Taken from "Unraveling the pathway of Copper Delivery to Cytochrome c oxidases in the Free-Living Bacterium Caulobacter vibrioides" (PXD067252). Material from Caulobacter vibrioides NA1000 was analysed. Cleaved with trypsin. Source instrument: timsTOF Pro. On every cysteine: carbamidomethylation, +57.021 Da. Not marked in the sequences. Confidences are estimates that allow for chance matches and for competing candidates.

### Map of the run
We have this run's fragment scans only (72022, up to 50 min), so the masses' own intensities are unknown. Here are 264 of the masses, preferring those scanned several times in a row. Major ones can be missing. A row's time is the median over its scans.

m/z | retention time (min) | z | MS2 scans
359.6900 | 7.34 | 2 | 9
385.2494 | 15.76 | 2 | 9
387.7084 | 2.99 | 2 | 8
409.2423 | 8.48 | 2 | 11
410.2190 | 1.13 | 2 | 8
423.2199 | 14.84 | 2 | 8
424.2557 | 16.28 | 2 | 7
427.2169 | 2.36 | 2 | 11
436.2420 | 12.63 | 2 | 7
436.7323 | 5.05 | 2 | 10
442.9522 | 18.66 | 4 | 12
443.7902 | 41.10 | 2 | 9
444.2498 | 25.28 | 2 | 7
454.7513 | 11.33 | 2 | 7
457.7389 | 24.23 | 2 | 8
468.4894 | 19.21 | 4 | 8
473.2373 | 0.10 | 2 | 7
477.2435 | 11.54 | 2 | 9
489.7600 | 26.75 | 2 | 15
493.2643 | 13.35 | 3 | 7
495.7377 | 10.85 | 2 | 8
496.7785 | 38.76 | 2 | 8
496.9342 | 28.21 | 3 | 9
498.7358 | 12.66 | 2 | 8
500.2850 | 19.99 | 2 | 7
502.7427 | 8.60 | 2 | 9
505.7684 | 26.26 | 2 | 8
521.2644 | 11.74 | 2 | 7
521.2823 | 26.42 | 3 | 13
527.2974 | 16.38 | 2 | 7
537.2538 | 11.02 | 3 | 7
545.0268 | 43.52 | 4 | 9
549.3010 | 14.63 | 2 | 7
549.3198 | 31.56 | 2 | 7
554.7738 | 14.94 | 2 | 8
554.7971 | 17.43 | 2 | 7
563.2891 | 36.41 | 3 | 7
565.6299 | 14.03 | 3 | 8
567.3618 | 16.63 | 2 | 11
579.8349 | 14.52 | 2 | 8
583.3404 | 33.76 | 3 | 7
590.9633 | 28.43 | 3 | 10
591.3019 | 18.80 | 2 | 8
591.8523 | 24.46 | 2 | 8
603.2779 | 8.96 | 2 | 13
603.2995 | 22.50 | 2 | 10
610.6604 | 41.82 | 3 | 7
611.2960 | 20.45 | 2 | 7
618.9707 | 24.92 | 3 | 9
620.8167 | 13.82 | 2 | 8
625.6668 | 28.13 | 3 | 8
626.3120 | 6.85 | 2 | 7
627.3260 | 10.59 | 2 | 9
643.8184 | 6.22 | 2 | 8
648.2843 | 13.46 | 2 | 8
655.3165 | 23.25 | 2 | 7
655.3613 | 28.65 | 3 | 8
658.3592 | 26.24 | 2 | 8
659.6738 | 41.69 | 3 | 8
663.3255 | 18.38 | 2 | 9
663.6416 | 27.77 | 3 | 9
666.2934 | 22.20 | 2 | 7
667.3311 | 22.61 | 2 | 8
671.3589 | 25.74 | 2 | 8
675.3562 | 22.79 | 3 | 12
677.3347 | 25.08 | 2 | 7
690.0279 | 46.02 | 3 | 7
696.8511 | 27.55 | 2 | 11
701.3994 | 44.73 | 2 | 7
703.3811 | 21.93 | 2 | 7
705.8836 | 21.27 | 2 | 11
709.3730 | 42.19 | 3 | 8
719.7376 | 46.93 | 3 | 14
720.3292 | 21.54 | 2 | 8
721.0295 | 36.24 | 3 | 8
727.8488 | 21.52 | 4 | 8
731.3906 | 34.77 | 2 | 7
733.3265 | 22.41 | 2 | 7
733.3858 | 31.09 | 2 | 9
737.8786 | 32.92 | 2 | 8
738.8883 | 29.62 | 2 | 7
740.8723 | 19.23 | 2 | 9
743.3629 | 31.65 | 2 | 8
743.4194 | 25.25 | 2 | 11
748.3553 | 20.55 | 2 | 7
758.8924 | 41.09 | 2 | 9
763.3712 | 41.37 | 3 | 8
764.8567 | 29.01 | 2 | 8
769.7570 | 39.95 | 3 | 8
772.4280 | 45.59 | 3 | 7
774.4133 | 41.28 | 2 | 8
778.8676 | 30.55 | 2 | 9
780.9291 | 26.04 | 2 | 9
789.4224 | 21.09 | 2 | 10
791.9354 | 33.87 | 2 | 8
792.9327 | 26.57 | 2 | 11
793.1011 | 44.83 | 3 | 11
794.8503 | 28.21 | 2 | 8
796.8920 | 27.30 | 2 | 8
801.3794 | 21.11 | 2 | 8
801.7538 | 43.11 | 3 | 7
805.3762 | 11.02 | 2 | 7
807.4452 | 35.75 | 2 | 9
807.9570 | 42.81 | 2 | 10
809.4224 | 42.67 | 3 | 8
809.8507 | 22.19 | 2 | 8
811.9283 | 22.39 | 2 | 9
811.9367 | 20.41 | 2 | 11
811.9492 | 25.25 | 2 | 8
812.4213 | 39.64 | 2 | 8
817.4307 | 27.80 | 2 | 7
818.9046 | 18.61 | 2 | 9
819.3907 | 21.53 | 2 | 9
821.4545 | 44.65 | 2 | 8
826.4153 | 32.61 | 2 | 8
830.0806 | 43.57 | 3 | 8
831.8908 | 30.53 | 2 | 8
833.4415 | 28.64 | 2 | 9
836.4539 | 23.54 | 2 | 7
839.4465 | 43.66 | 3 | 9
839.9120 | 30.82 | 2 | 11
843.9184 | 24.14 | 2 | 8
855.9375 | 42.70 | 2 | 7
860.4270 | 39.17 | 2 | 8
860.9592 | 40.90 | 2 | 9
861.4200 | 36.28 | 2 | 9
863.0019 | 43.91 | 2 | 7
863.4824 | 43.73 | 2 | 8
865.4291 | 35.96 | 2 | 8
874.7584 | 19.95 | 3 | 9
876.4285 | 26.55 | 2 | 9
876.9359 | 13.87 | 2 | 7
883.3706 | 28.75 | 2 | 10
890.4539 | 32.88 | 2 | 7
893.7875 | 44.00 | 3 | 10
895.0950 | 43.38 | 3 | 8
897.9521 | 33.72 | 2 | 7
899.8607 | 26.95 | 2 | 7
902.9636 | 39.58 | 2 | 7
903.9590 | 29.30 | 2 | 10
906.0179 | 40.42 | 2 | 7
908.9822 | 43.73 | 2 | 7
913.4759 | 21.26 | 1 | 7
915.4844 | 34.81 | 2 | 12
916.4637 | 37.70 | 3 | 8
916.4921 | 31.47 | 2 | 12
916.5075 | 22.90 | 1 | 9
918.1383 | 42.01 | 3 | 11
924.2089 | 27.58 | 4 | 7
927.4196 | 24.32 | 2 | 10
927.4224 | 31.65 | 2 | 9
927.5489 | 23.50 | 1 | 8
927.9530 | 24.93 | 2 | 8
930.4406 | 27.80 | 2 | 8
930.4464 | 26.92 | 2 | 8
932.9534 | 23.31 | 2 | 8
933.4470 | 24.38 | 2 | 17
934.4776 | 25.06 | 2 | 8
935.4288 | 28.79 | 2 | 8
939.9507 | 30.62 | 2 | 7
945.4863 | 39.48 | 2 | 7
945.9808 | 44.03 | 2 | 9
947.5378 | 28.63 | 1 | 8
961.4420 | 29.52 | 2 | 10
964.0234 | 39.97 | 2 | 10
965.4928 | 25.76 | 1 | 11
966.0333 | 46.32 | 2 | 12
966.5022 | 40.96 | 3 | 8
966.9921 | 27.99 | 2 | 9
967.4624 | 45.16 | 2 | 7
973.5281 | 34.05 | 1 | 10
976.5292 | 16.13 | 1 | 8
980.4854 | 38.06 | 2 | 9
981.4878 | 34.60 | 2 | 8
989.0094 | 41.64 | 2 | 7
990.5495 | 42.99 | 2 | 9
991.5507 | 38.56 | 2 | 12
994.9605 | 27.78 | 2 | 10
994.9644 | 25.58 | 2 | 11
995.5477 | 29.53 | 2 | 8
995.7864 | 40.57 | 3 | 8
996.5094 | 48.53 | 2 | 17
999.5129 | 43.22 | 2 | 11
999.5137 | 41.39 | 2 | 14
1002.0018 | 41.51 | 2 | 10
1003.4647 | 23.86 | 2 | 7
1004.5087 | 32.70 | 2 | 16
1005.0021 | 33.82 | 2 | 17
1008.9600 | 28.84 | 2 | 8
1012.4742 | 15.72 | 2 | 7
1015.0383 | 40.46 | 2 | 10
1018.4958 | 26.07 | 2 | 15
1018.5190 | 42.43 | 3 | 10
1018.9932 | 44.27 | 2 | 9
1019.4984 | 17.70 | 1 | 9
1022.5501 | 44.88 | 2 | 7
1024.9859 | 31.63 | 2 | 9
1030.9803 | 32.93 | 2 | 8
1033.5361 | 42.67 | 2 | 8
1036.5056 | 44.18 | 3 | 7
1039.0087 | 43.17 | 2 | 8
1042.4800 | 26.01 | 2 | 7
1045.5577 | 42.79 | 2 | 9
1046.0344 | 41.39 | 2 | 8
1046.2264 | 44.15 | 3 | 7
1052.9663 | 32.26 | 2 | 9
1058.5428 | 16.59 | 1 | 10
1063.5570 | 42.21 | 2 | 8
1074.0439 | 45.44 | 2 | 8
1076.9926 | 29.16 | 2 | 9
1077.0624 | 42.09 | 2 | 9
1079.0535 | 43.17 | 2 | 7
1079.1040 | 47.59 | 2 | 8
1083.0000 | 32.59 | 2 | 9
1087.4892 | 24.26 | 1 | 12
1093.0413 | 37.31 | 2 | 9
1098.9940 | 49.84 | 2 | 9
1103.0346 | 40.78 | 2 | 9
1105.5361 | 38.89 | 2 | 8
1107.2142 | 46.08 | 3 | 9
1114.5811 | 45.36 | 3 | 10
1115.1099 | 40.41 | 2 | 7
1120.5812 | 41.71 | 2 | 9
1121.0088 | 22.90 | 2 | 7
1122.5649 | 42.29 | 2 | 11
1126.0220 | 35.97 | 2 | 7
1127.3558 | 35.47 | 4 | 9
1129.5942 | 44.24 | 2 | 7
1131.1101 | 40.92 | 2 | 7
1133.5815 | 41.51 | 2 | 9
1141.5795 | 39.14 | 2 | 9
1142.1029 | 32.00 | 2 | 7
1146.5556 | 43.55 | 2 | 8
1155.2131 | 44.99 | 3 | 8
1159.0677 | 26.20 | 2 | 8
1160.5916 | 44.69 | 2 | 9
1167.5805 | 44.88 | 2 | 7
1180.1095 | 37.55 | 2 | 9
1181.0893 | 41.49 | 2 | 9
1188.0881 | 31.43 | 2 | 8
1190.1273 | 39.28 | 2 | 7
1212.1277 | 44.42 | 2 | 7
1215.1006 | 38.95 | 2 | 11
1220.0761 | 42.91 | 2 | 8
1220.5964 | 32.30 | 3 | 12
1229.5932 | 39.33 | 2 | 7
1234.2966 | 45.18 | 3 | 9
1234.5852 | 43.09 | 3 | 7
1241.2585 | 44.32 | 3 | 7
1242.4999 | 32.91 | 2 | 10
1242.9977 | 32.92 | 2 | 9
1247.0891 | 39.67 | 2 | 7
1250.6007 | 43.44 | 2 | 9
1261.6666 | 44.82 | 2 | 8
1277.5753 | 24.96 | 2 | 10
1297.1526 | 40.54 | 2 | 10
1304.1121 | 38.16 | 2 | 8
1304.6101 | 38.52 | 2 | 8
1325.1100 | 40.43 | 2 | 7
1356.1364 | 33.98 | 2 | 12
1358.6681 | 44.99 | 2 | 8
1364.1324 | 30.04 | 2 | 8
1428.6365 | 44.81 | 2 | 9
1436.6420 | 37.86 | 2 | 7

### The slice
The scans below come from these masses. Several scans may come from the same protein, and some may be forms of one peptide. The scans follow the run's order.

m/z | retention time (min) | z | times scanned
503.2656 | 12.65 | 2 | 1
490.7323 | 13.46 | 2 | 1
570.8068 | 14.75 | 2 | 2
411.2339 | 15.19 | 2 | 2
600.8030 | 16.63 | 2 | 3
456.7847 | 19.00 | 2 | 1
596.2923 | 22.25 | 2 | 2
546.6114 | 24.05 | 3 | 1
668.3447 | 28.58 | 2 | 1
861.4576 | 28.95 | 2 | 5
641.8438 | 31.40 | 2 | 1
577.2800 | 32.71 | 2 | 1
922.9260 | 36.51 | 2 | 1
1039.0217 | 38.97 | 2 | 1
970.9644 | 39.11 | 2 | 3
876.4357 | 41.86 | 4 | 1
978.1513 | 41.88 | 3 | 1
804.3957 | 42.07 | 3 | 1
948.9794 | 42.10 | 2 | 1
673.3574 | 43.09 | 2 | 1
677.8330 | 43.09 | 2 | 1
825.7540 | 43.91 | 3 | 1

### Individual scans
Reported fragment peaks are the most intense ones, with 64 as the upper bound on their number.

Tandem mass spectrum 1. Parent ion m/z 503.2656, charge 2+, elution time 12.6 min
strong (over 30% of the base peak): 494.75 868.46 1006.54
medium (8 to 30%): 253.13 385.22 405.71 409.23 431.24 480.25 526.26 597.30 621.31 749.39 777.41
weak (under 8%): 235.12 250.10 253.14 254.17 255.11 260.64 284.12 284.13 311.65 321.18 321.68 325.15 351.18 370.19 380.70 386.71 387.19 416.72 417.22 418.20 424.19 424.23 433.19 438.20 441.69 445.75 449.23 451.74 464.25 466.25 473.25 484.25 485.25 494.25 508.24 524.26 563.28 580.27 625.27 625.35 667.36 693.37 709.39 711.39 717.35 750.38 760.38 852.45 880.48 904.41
Candidate peptides:
1) LDRPDRPH | 99%
Fragment ions:
253.13	y2
409.23	y3
524.26	y4
621.31	y5
777.41	y6
385.22	b3
597.30	b5
235.12	y2-H2O
760.38	y6-NH3
380.70	y6-NH3++
438.20	y7-NH3++
580.27	b5-NH3
416.72	b7-H2O++
417.22	b7-NH3++
494.75	precursor-NH3++

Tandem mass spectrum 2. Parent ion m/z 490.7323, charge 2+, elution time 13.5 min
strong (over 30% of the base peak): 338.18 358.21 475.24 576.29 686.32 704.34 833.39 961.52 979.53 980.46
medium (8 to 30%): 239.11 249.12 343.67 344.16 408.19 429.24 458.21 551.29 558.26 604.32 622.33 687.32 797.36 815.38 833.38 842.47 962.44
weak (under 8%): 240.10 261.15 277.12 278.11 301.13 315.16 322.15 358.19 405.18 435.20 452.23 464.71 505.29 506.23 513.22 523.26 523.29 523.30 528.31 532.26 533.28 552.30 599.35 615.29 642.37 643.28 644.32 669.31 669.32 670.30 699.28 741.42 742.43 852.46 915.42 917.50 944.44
Candidate peptides:
1) FEQTHYR | 99%
Fragment ions:
338.18	y2
475.24	y3
576.29	y4
704.34	y5
833.39	y6
277.12	b2
405.18	b3
506.23	b4
643.28	b5
322.15	b5++
458.21	y3-NH3
686.32	y5-H2O
687.32	y5-NH3
343.67	y5-H2O++
344.16	y5-NH3++
815.38	y6-H2O
408.19	y6-H2O++
249.12	a2
615.29	a5
980.46	precursor
301.13	internal-HY
Probable co-eluting peptide: HTVNVAPGGK, charge 2, m/z 490.27; its peaks: b2 239.11, y3 261.15, y4 358.21, y5 429.24, b4 452.23, y6 528.31, b5 551.29, b6 622.33, y8 741.42, y9 842.47

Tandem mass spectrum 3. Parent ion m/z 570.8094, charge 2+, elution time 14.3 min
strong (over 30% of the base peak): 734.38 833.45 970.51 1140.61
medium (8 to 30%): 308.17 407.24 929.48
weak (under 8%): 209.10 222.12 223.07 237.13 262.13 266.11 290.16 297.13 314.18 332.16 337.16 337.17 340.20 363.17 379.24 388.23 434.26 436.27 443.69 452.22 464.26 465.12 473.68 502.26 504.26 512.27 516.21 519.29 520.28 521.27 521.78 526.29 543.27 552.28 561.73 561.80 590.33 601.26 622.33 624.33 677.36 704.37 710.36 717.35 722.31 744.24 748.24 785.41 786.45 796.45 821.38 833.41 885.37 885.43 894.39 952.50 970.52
Candidate peptides:
1) VAHVGSASTGVR | 99%
Fragment ions:
519.29	y5
590.33	y6
677.36	y7
734.38	y8
833.45	y9
970.51	y10
521.27	y11++
308.17	b3
407.24	b4
464.26	b5
622.33	b7
314.18	y3-NH3
502.26	y5-NH3
717.35	y8-NH3
952.50	y10-H2O
512.27	y11-H2O++
290.16	b3-H2O
379.24	a4
436.27	a5
561.80	precursor-H2O++
1140.61	precursor
209.10	internal-AH
237.13	internal-HV

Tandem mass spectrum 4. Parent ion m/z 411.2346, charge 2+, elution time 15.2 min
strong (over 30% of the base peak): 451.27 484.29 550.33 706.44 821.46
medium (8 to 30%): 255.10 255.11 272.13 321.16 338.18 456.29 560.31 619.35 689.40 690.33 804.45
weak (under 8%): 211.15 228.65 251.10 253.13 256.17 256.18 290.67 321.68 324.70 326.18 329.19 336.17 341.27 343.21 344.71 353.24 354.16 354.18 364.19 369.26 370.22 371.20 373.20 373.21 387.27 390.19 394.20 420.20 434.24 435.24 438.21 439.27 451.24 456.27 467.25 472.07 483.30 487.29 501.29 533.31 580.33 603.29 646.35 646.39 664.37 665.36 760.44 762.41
Candidate peptides:
1) DRKAFGK | 70%
Fragment ions:
550.33	y5
706.44	y6
272.13	b2
338.18	b6++
533.31	y5-NH3
689.40	y6-NH3
255.11	b2-NH3
821.46	precursor

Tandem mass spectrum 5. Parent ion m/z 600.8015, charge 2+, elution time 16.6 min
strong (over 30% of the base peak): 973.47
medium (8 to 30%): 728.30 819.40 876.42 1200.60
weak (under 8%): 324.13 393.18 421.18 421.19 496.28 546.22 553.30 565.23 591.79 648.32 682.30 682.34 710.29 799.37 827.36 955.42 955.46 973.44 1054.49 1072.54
Candidate peptides:
1) GAVPGHEGSYVK | 99%
Fragment ions:
496.28	y4
553.30	y5
682.34	y6
819.40	y7
876.42	y8
973.47	y9
1072.54	y10
648.32	b7
955.42	b10
1054.49	b11
955.46	y9-H2O
591.79	precursor-H2O++
1200.60	precursor
421.18	internal-PGHE
565.23	internal-PGHEGS

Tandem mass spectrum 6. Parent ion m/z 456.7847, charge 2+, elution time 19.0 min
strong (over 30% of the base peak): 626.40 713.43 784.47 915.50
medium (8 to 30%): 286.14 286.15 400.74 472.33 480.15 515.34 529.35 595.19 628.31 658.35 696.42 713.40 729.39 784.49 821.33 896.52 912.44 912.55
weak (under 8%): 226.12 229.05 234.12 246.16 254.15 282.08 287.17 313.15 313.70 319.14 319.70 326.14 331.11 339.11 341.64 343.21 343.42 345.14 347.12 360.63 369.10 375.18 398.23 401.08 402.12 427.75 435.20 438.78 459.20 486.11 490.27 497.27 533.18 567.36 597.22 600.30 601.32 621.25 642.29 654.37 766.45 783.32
Candidate peptides:
1) KASPGAILR | 99%
Fragment ions:
472.33	y4
529.35	y5
626.40	y6
313.70	y6++
713.43	y7
784.47	y8
766.45	y8-H2O
226.12	internal-PGA
313.15	internal-ASPG

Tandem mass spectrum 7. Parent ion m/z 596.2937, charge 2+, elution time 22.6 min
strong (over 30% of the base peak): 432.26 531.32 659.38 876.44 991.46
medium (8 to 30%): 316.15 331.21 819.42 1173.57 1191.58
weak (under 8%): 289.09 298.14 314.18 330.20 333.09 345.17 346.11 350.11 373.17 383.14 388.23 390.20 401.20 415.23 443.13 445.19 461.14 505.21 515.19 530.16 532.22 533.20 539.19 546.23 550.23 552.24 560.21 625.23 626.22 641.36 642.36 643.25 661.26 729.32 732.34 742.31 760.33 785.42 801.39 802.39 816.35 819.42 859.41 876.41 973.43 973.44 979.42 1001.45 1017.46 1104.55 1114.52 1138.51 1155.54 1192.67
Candidate peptides:
1) SLDGCQVTGVR | 99%
Fragment ions:
331.21	y3
432.26	y4
531.32	y5
659.38	y6
330.20	y6++
819.42	y7
876.44	y8
991.46	y9
1104.55	y10
316.15	b3
373.17	b4
533.20	b5
661.26	b6
760.33	b7
1017.46	b10
314.18	y3-NH3
415.23	y4-NH3
642.36	y6-NH3
802.39	y7-NH3
401.20	y7-H2O++
859.41	y8-NH3
973.44	y9-H2O
298.14	b3-H2O
515.19	b5-H2O
643.25	b6-H2O
505.21	a5
732.34	a7
1191.58	precursor
289.09	internal-CQ
333.09	internal-DGC
445.19	internal-GCQV
461.14	internal-DGCQ

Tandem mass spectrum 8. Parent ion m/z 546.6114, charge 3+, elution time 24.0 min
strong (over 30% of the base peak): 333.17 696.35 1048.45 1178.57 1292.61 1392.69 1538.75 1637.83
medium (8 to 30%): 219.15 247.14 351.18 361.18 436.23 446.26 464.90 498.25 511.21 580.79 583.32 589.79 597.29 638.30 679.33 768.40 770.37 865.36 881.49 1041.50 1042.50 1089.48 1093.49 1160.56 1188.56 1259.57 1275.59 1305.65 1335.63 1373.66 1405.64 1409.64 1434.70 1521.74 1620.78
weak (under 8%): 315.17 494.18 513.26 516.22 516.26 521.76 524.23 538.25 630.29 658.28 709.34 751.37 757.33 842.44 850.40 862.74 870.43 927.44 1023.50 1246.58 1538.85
Candidate peptides:
1) VFVNHCIGQHLEGK | 99%
Fragment ions:
333.17	y3
446.26	y4
583.32	y5
768.40	y7
881.49	y8
1041.50	y9
1178.57	y10
589.79	y10++
1292.61	y11
696.35	y12++
1538.75	y13
247.14	b2
757.33	b6
870.43	b7
927.44	b8
1305.65	b11
1434.70	b12
315.17	y3-H2O
751.37	y7-NH3
1023.50	y9-H2O
1160.56	y10-H2O
580.79	y10-H2O++
1275.59	y11-NH3
638.30	y11-NH3++
1373.66	y12-H2O
1521.74	y13-NH3
709.34	b12-NH3++
219.15	a2
842.44	a7
1637.83	precursor
351.18	internal-VNH
436.23	internal-IGQH
498.25	internal-FVNH
511.21	internal-VNHC
1042.50	y9 13C

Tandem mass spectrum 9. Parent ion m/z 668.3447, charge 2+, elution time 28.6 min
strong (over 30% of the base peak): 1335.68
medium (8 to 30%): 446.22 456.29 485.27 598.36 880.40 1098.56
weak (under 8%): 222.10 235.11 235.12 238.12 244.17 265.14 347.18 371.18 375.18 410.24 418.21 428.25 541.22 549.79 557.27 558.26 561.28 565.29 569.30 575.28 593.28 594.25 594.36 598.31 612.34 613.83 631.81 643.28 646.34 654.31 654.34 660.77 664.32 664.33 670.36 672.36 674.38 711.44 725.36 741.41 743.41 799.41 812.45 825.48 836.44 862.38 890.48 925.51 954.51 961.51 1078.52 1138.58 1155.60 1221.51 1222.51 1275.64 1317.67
Candidate peptides:
1) GT[-18.0106]PHAFATDPLAR | 85%
Fragment ions:
456.29	y4
672.36	y6
743.41	y7
890.48	y8
961.51	y9
1098.56	y10
549.79	y10++
598.31	y11++
238.12	b3
375.18	b4
446.22	b5
593.28	b6
664.32	b7
880.40	b9
654.34	y6-H2O
575.28	b6-H2O
862.38	b9-H2O
347.18	a4
1335.68	precursor

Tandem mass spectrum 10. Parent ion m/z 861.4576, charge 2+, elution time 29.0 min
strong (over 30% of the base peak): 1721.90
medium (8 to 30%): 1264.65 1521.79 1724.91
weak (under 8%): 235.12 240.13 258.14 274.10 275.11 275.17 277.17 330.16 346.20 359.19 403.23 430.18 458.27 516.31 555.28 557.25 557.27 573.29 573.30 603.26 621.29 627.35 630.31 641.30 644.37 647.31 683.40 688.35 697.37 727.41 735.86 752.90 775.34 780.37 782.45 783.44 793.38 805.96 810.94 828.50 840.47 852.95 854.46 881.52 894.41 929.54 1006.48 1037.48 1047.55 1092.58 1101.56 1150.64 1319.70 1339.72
Candidate peptides:
1) TVEKDGYTALQLGAGAK | 99%
Fragment ions:
275.17	y3
346.20	y4
403.23	y5
516.31	y6
644.37	y7
828.50	y9
929.54	y10
1264.65	y13
1521.79	y15
810.94	y16++
330.16	b3
458.27	b4
573.29	b5
630.31	b6
793.38	b7
894.41	b8
1319.70	b12
752.90	b15++
258.14	y3-NH3
627.35	y7-NH3
555.28	b5-H2O
852.95	precursor-NH3++
1721.90	precursor

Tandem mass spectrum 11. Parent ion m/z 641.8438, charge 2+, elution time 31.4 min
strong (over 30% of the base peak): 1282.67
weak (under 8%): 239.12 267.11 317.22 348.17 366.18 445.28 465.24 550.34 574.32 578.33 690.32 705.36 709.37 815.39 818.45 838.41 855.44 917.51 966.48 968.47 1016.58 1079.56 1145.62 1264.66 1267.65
Candidate peptides:
1) HEVVLMEQLGK | 99%
Fragment ions:
317.22	y3
445.28	y4
574.32	y5
705.36	y6
818.45	y7
917.51	y8
1016.58	y9
1145.62	y10
267.11	b2
366.18	b3
465.24	b4
578.33	b5
709.37	b6
838.41	b7
966.48	b8
1079.56	b9
348.17	b3-H2O
239.12	a2
550.34	a5
1282.67	precursor

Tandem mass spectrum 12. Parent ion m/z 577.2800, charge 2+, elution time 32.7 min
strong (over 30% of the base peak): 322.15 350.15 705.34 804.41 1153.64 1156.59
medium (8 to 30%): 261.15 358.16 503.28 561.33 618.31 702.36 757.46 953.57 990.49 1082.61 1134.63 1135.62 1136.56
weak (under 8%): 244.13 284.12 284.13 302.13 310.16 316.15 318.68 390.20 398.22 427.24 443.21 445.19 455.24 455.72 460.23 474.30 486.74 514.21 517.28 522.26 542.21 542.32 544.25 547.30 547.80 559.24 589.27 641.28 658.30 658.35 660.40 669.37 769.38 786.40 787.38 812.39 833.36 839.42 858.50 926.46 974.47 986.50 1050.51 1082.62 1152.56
Candidate peptides:
1) YWVSDLENK | 99%
Fragment ions:
261.15	y2
390.20	y3
503.28	y4
618.31	y5
705.34	y6
804.41	y7
990.49	y8
350.15	b2
244.13	y2-NH3
786.40	y7-H2O
787.38	y7-NH3
486.74	y8-H2O++
322.15	a2
302.13	internal-VSD
316.15	internal-SDL
358.16	internal-DLE
445.19	internal-SDLE

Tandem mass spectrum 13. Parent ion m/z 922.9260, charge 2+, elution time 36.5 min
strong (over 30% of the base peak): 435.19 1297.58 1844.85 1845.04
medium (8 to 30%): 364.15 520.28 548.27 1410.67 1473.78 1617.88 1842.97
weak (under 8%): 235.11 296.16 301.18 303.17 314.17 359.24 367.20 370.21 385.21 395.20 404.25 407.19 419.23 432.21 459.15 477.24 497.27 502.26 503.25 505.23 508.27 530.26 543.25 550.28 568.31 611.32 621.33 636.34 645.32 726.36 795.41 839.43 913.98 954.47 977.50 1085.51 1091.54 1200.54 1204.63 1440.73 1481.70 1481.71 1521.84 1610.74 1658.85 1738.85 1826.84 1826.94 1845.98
Candidate peptides:
1) AYEALPDMDIDHDALR | 99%
Fragment ions:
359.24	y3
611.32	y5
726.36	y6
839.43	y7
954.47	y8
1085.51	y9
543.25	y9++
1200.54	y10
1297.58	y11
1410.67	y12
1481.70	y13
1610.74	y14
235.11	b2
364.15	b3
435.19	b4
548.27	b5
645.32	b6
530.26	b5-H2O
520.28	a5
1844.85	precursor
296.16	internal-EAL-H2O
314.17	internal-EAL
477.24	internal-YEAL

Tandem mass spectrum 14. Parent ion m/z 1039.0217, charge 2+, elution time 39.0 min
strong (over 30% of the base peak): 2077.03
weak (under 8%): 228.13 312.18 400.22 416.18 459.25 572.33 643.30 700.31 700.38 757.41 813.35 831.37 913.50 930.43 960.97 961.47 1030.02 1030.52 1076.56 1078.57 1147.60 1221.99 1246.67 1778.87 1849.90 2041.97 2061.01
Candidate peptides: no peptide assigned

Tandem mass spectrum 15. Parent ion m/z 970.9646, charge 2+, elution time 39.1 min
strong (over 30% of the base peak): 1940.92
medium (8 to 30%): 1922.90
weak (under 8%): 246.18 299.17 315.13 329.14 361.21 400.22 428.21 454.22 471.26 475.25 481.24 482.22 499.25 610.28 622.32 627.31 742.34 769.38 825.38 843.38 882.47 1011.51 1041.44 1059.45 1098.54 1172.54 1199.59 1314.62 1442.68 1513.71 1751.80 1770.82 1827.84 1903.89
Candidate peptides:
1) LGQEAQDTSELFFNDVK | 99%
Fragment ions:
246.18	y2
361.21	y3
475.25	y4
622.32	y5
769.38	y6
882.47	y7
1011.51	y8
1098.54	y9
1199.59	y10
1314.62	y11
1442.68	y12
1513.71	y13
1770.82	y15
1827.84	y16
299.17	b3
428.21	b4
499.25	b5
627.31	b6
742.34	b7
843.38	b8
1059.45	b10
1172.54	b11
481.24	b5-H2O
482.22	b5-NH3
610.28	b6-NH3
825.38	b8-H2O
1041.44	b10-H2O
471.26	a5
1940.92	precursor
315.13	internal-GQE
329.14	internal-QEA

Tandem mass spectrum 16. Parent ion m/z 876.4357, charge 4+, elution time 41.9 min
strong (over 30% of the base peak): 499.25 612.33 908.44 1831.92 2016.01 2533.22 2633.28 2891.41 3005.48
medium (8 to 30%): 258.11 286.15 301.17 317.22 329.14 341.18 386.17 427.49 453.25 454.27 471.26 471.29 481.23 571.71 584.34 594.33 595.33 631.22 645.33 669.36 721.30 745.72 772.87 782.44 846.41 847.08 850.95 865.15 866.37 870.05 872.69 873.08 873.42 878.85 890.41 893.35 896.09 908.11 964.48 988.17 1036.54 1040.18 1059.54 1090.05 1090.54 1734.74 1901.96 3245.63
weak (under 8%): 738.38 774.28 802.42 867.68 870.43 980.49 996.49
Candidate peptides:
1) AGEAGLLGLSTPEQYGGAGGDYRHEVVLMEQLGK | 90%
Fragment ions:
317.22	y3
1901.96	y17
2016.01	y19
1090.05	y20++
2533.22	y23
2891.41	y27
964.48	y27+++
3245.63	y31
258.11	b3
329.14	b4
386.17	b5
499.25	b6
612.33	b7
669.36	b8
782.44	b9
481.23	b6-H2O
594.33	b7-H2O
471.26	a6
584.34	a7

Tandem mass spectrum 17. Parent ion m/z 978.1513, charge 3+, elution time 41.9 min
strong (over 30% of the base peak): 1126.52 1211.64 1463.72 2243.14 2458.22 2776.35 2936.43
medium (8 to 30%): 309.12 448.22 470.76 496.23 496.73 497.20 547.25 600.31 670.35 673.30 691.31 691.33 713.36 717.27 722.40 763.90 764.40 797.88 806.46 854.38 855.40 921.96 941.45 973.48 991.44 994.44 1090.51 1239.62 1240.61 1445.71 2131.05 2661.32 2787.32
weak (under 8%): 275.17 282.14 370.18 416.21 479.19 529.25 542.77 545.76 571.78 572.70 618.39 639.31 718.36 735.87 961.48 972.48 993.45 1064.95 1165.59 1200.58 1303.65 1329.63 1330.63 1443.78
Candidate peptides:
1) GVDGFGASLHNAIVMPYIVHYGTEEQK | 99%
Fragment ions:
275.17	y2
691.33	y6
854.38	y7
991.44	y8
496.23	y8++
1090.51	y9
545.76	y9++
1463.72	y12
797.88	y13++
2661.32	y24
2776.35	y25
691.31	b8
941.45	b10
1126.52	b12
1239.62	b13
921.96	b18++
1200.58	b23++
1329.63	b25++
1445.71	y12-H2O
673.30	b8-H2O
972.48	precursor-NH3+++

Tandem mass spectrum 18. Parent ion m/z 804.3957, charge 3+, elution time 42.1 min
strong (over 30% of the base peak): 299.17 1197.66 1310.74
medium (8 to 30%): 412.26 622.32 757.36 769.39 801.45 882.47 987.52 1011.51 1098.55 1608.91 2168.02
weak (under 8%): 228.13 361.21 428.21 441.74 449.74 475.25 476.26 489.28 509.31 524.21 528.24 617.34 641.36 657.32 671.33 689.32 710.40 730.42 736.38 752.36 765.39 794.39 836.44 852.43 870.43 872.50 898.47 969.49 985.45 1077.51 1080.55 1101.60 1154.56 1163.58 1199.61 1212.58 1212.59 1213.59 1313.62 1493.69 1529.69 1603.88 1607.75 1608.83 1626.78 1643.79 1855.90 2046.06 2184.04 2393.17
Against scan 15, this peptide measures about 470.25 Da heavier. Recurring here: that scan's y3, y4, y5, y6, y7, y8, y9 and y10. Shifted by that mass: scan 15's b4 to 898.47 (b8 here), b5 to 969.49 (b9 here), b7 to 1212.59 (b11 here), b8 to 1313.62 (b12 here), b10 to 1529.69 (b14 here).
Candidate peptides:
1) NLDKLGQEAQDTSELFFNDVK | 99%
Fragment ions:
361.21	y3
475.25	y4
622.32	y5
769.39	y6
882.47	y7
441.74	y7++
1011.51	y8
1098.55	y9
1199.61	y10
757.36	y13++
2184.04	y19
228.13	b2
641.36	b6
898.47	b8
449.74	b8++
969.49	b9
1212.59	b11
1313.62	b12
657.32	b12++
1529.69	b14
752.36	y6-NH3
428.21	internal-LGQE
524.21	internal-FFND
1213.59	b11 13C
Probable co-eluting peptide: NAILPIDAAIQSNLR, charge 2, m/z 804.95; its peaks: b3 299.17, b4 412.26, y4 489.28, b5 509.31, y5 617.34, y6 730.42, y7 801.45, y8 872.50, y9 987.52, y11 1197.66, y12 1310.74

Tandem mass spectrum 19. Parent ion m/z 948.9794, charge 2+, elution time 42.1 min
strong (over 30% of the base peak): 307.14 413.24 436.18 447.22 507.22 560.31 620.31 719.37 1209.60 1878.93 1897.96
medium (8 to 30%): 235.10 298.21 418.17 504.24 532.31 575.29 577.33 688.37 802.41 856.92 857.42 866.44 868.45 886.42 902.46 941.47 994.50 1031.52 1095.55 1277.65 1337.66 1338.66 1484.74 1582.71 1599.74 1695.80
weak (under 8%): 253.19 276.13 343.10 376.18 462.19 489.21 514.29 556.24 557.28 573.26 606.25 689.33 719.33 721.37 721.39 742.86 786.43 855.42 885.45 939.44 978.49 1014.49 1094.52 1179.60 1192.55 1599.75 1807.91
Candidate peptides:
1) AIIDFQNTQFVLAECK | 99%
Fragment ions:
307.14	y2
436.18	y3
507.22	y4
620.31	y5
719.37	y6
866.44	y7
994.50	y8
1095.55	y9
1209.60	y10
1337.66	y11
1484.74	y12
742.86	y12++
1599.75	y13
856.92	y14++
298.21	b3
413.24	b4
560.31	b5
688.37	b6
802.41	b7
1031.52	b9
1277.65	b11
418.17	y3-H2O
489.21	y4-H2O
1192.55	y10-NH3
1582.71	y13-NH3
1695.80	y14-NH3
1807.91	y15-H2O
885.45	b8-H2O
886.42	b8-NH3
1014.49	b9-NH3
532.31	a5
376.18	internal-IDF
504.24	internal-IDFQ
1338.66	y11 13C

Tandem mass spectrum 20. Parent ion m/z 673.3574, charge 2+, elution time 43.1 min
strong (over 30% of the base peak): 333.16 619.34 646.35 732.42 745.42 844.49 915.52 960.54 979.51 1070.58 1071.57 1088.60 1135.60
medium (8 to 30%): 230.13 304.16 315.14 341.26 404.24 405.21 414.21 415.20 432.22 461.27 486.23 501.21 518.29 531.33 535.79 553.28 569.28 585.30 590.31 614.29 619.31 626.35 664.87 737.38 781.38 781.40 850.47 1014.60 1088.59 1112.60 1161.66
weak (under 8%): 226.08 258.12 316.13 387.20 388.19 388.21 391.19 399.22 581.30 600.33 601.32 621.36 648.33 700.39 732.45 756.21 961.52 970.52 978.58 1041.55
Candidate peptides:
1) AWQDLLTLTER | 99%
Fragment ions:
304.16	y2
405.21	y3
518.29	y4
619.34	y5
732.42	y6
960.54	y8
1088.60	y9
258.12	b2
501.21	b4
614.29	b5
387.20	y3-H2O
388.19	y3-NH3
1070.58	y9-H2O
1071.57	y9-NH3
535.79	y9-H2O++
230.13	a2
Probable co-eluting peptide: QGFVAVVDALTAR, charge 2, m/z 673.88; its peaks: b3 333.16, b4 432.22, y5 531.33, y6 646.35, y9 915.52, y10 1014.60, y11 1161.66

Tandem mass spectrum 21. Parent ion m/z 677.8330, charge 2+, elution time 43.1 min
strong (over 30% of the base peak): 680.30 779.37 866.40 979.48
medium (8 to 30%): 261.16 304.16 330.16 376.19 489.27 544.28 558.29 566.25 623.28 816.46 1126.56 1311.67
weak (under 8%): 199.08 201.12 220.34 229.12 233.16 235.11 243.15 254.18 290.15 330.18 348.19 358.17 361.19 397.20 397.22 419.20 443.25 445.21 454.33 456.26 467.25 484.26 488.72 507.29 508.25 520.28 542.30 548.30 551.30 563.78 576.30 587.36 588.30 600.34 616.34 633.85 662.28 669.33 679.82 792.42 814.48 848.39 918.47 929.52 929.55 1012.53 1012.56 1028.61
Candidate peptides:
1) DLFLSVGGFDER | 99%
Fragment ions:
304.16	y2
566.25	y4
623.28	y5
680.30	y6
779.37	y7
866.40	y8
979.48	y9
1126.56	y10
563.78	y10++
229.12	b2
376.19	b3
489.27	b4
576.30	b5
662.28	y6-H2O
848.39	y8-H2O
358.17	b3-H2O
558.29	b5-H2O
918.47	b9-H2O
201.12	a2
348.19	a3
548.30	a5
669.33	precursor-NH3++
261.16	internal-LF
361.19	internal-VGGF

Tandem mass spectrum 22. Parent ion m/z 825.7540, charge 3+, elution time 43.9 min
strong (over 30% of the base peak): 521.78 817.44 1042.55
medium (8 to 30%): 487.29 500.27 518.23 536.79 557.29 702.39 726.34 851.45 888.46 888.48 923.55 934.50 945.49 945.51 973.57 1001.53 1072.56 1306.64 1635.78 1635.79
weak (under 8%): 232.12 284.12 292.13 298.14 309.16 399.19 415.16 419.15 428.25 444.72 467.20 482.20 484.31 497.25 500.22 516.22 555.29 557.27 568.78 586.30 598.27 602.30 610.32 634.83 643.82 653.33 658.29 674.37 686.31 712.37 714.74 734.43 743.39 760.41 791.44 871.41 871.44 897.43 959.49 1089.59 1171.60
Candidate peptides:
1) MVTGELVSAIAMTEPGAGSDLQGIK | 90%
Fragment ions:
760.41	y7
817.44	y8
888.48	y9
945.51	y10
1042.55	y11
521.78	y11++
1171.60	y12
586.30	y12++
518.23	b5
888.46	b9
1001.53	b10
1072.56	b11
428.25	y4-NH3
743.39	y7-NH3
871.44	y9-NH3
500.22	b5-H2O
712.37	b7-H2O
284.12	internal-EPG

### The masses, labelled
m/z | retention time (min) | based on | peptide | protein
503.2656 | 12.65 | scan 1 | LDRPDRPH | Type-4 uracil-DNA glycosylase (A0A0H3C7U1)
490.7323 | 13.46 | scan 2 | FEQTHYR | DUF924 domain-containing protein (A0A0H3CA39)
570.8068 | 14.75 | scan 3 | VAHVGSASTGVR | Glycosyltransferase (A0A0H3CCD2)
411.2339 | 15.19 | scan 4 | DRKAFGK (uncertain) | Acyl-[acyl-carrier-protein] dehydrogenase MbtN (A0A0H3C2N9), if the peptide is right
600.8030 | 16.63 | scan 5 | GAVPGHEGSYVK | rplC
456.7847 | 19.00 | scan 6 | KASPGAILR | Glycosyltransferase (A0A0H3CCD2)
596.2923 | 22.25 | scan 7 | SLDGCQVTGVR | rplC
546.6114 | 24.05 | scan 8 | VFVNHCIGQHLEGK | Acyl-[acyl-carrier-protein] dehydrogenase MbtN (A0A0H3C2N9)
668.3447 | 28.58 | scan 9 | GT[-18.0106]PHAFATDPLAR | DUF924 domain-containing protein (A0A0H3CA39)
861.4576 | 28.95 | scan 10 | TVEKDGYTALQLGAGAK | rplC
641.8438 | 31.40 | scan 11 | HEVVLMEQLGK | Acyl-[acyl-carrier-protein] dehydrogenase MbtN (A0A0H3C2N9)
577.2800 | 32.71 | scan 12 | YWVSDLENK | Acyl-[acyl-carrier-protein] dehydrogenase MbtN (A0A0H3C2N9)
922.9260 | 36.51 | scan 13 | AYEALPDMDIDHDALR | dprA
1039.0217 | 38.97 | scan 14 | unlabelled | -
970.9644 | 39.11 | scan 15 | LGQEAQDTSELFFNDVK | Acyl-[acyl-carrier-protein] dehydrogenase MbtN (A0A0H3C2N9)
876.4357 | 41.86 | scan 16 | AGEAGLLGLSTPEQYGGAGGDYRHEVVLMEQLGK | Acyl-[acyl-carrier-protein] dehydrogenase MbtN (A0A0H3C2N9)
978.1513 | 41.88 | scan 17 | GVDGFGASLHNAIVMPYIVHYGTEEQK | Acyl-[acyl-carrier-protein] dehydrogenase MbtN (A0A0H3C2N9)
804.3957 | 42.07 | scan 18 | NLDKLGQEAQDTSELFFNDVK | Acyl-[acyl-carrier-protein] dehydrogenase MbtN (A0A0H3C2N9)
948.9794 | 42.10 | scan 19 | AIIDFQNTQFVLAECK | Acyl-[acyl-carrier-protein] dehydrogenase MbtN (A0A0H3C2N9)
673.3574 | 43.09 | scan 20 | AWQDLLTLTER | Type-4 uracil-DNA glycosylase (A0A0H3C7U1)
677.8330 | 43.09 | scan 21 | DLFLSVGGFDER | Glycosyltransferase (A0A0H3CCD2)
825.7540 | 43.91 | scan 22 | MVTGELVSAIAMTEPGAGSDLQGIK | Acyl-[acyl-carrier-protein] dehydrogenase MbtN (A0A0H3C2N9)

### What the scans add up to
- Scans 1 and 20: 2 peptides of Type-4 uracil-DNA glycosylase (CCNA_01394, A0A0H3C7U1). These scans cover residues 255-273 of its 273 residues.
- Scans 2 and 9: 2 peptides of DUF924 domain-containing protein (CCNA_02206, A0A0H3CA39). These scans cover residues 36-42 and 75-87 of its 187 residues.
- Scans 3, 6 and 21: 3 peptides of Glycosyltransferase (CCNA_03747, A0A0H3CCD2). These scans cover residues 180-191, 220-231 and 311-319 of its 341 residues.
- Scans 5, 7 and 10: 3 peptides of Large ribosomal subunit protein uL3 (rplC, Q9A8V3). These scans cover residues 34-61 and 197-208 of its 255 residues.
- Scans 8, 11, 12, 15, 16, 17, 18, 19 and 22: 9 peptides of Acyl-[acyl-carrier-protein] dehydrogenase MbtN (CCNA_00077, A0A0H3C2N9). These scans cover residues 54-87, 89-115, 122-146, 211-231, 288-303, 311-324 and 335-343 of its 391 residues. Scan 4 may belong here too.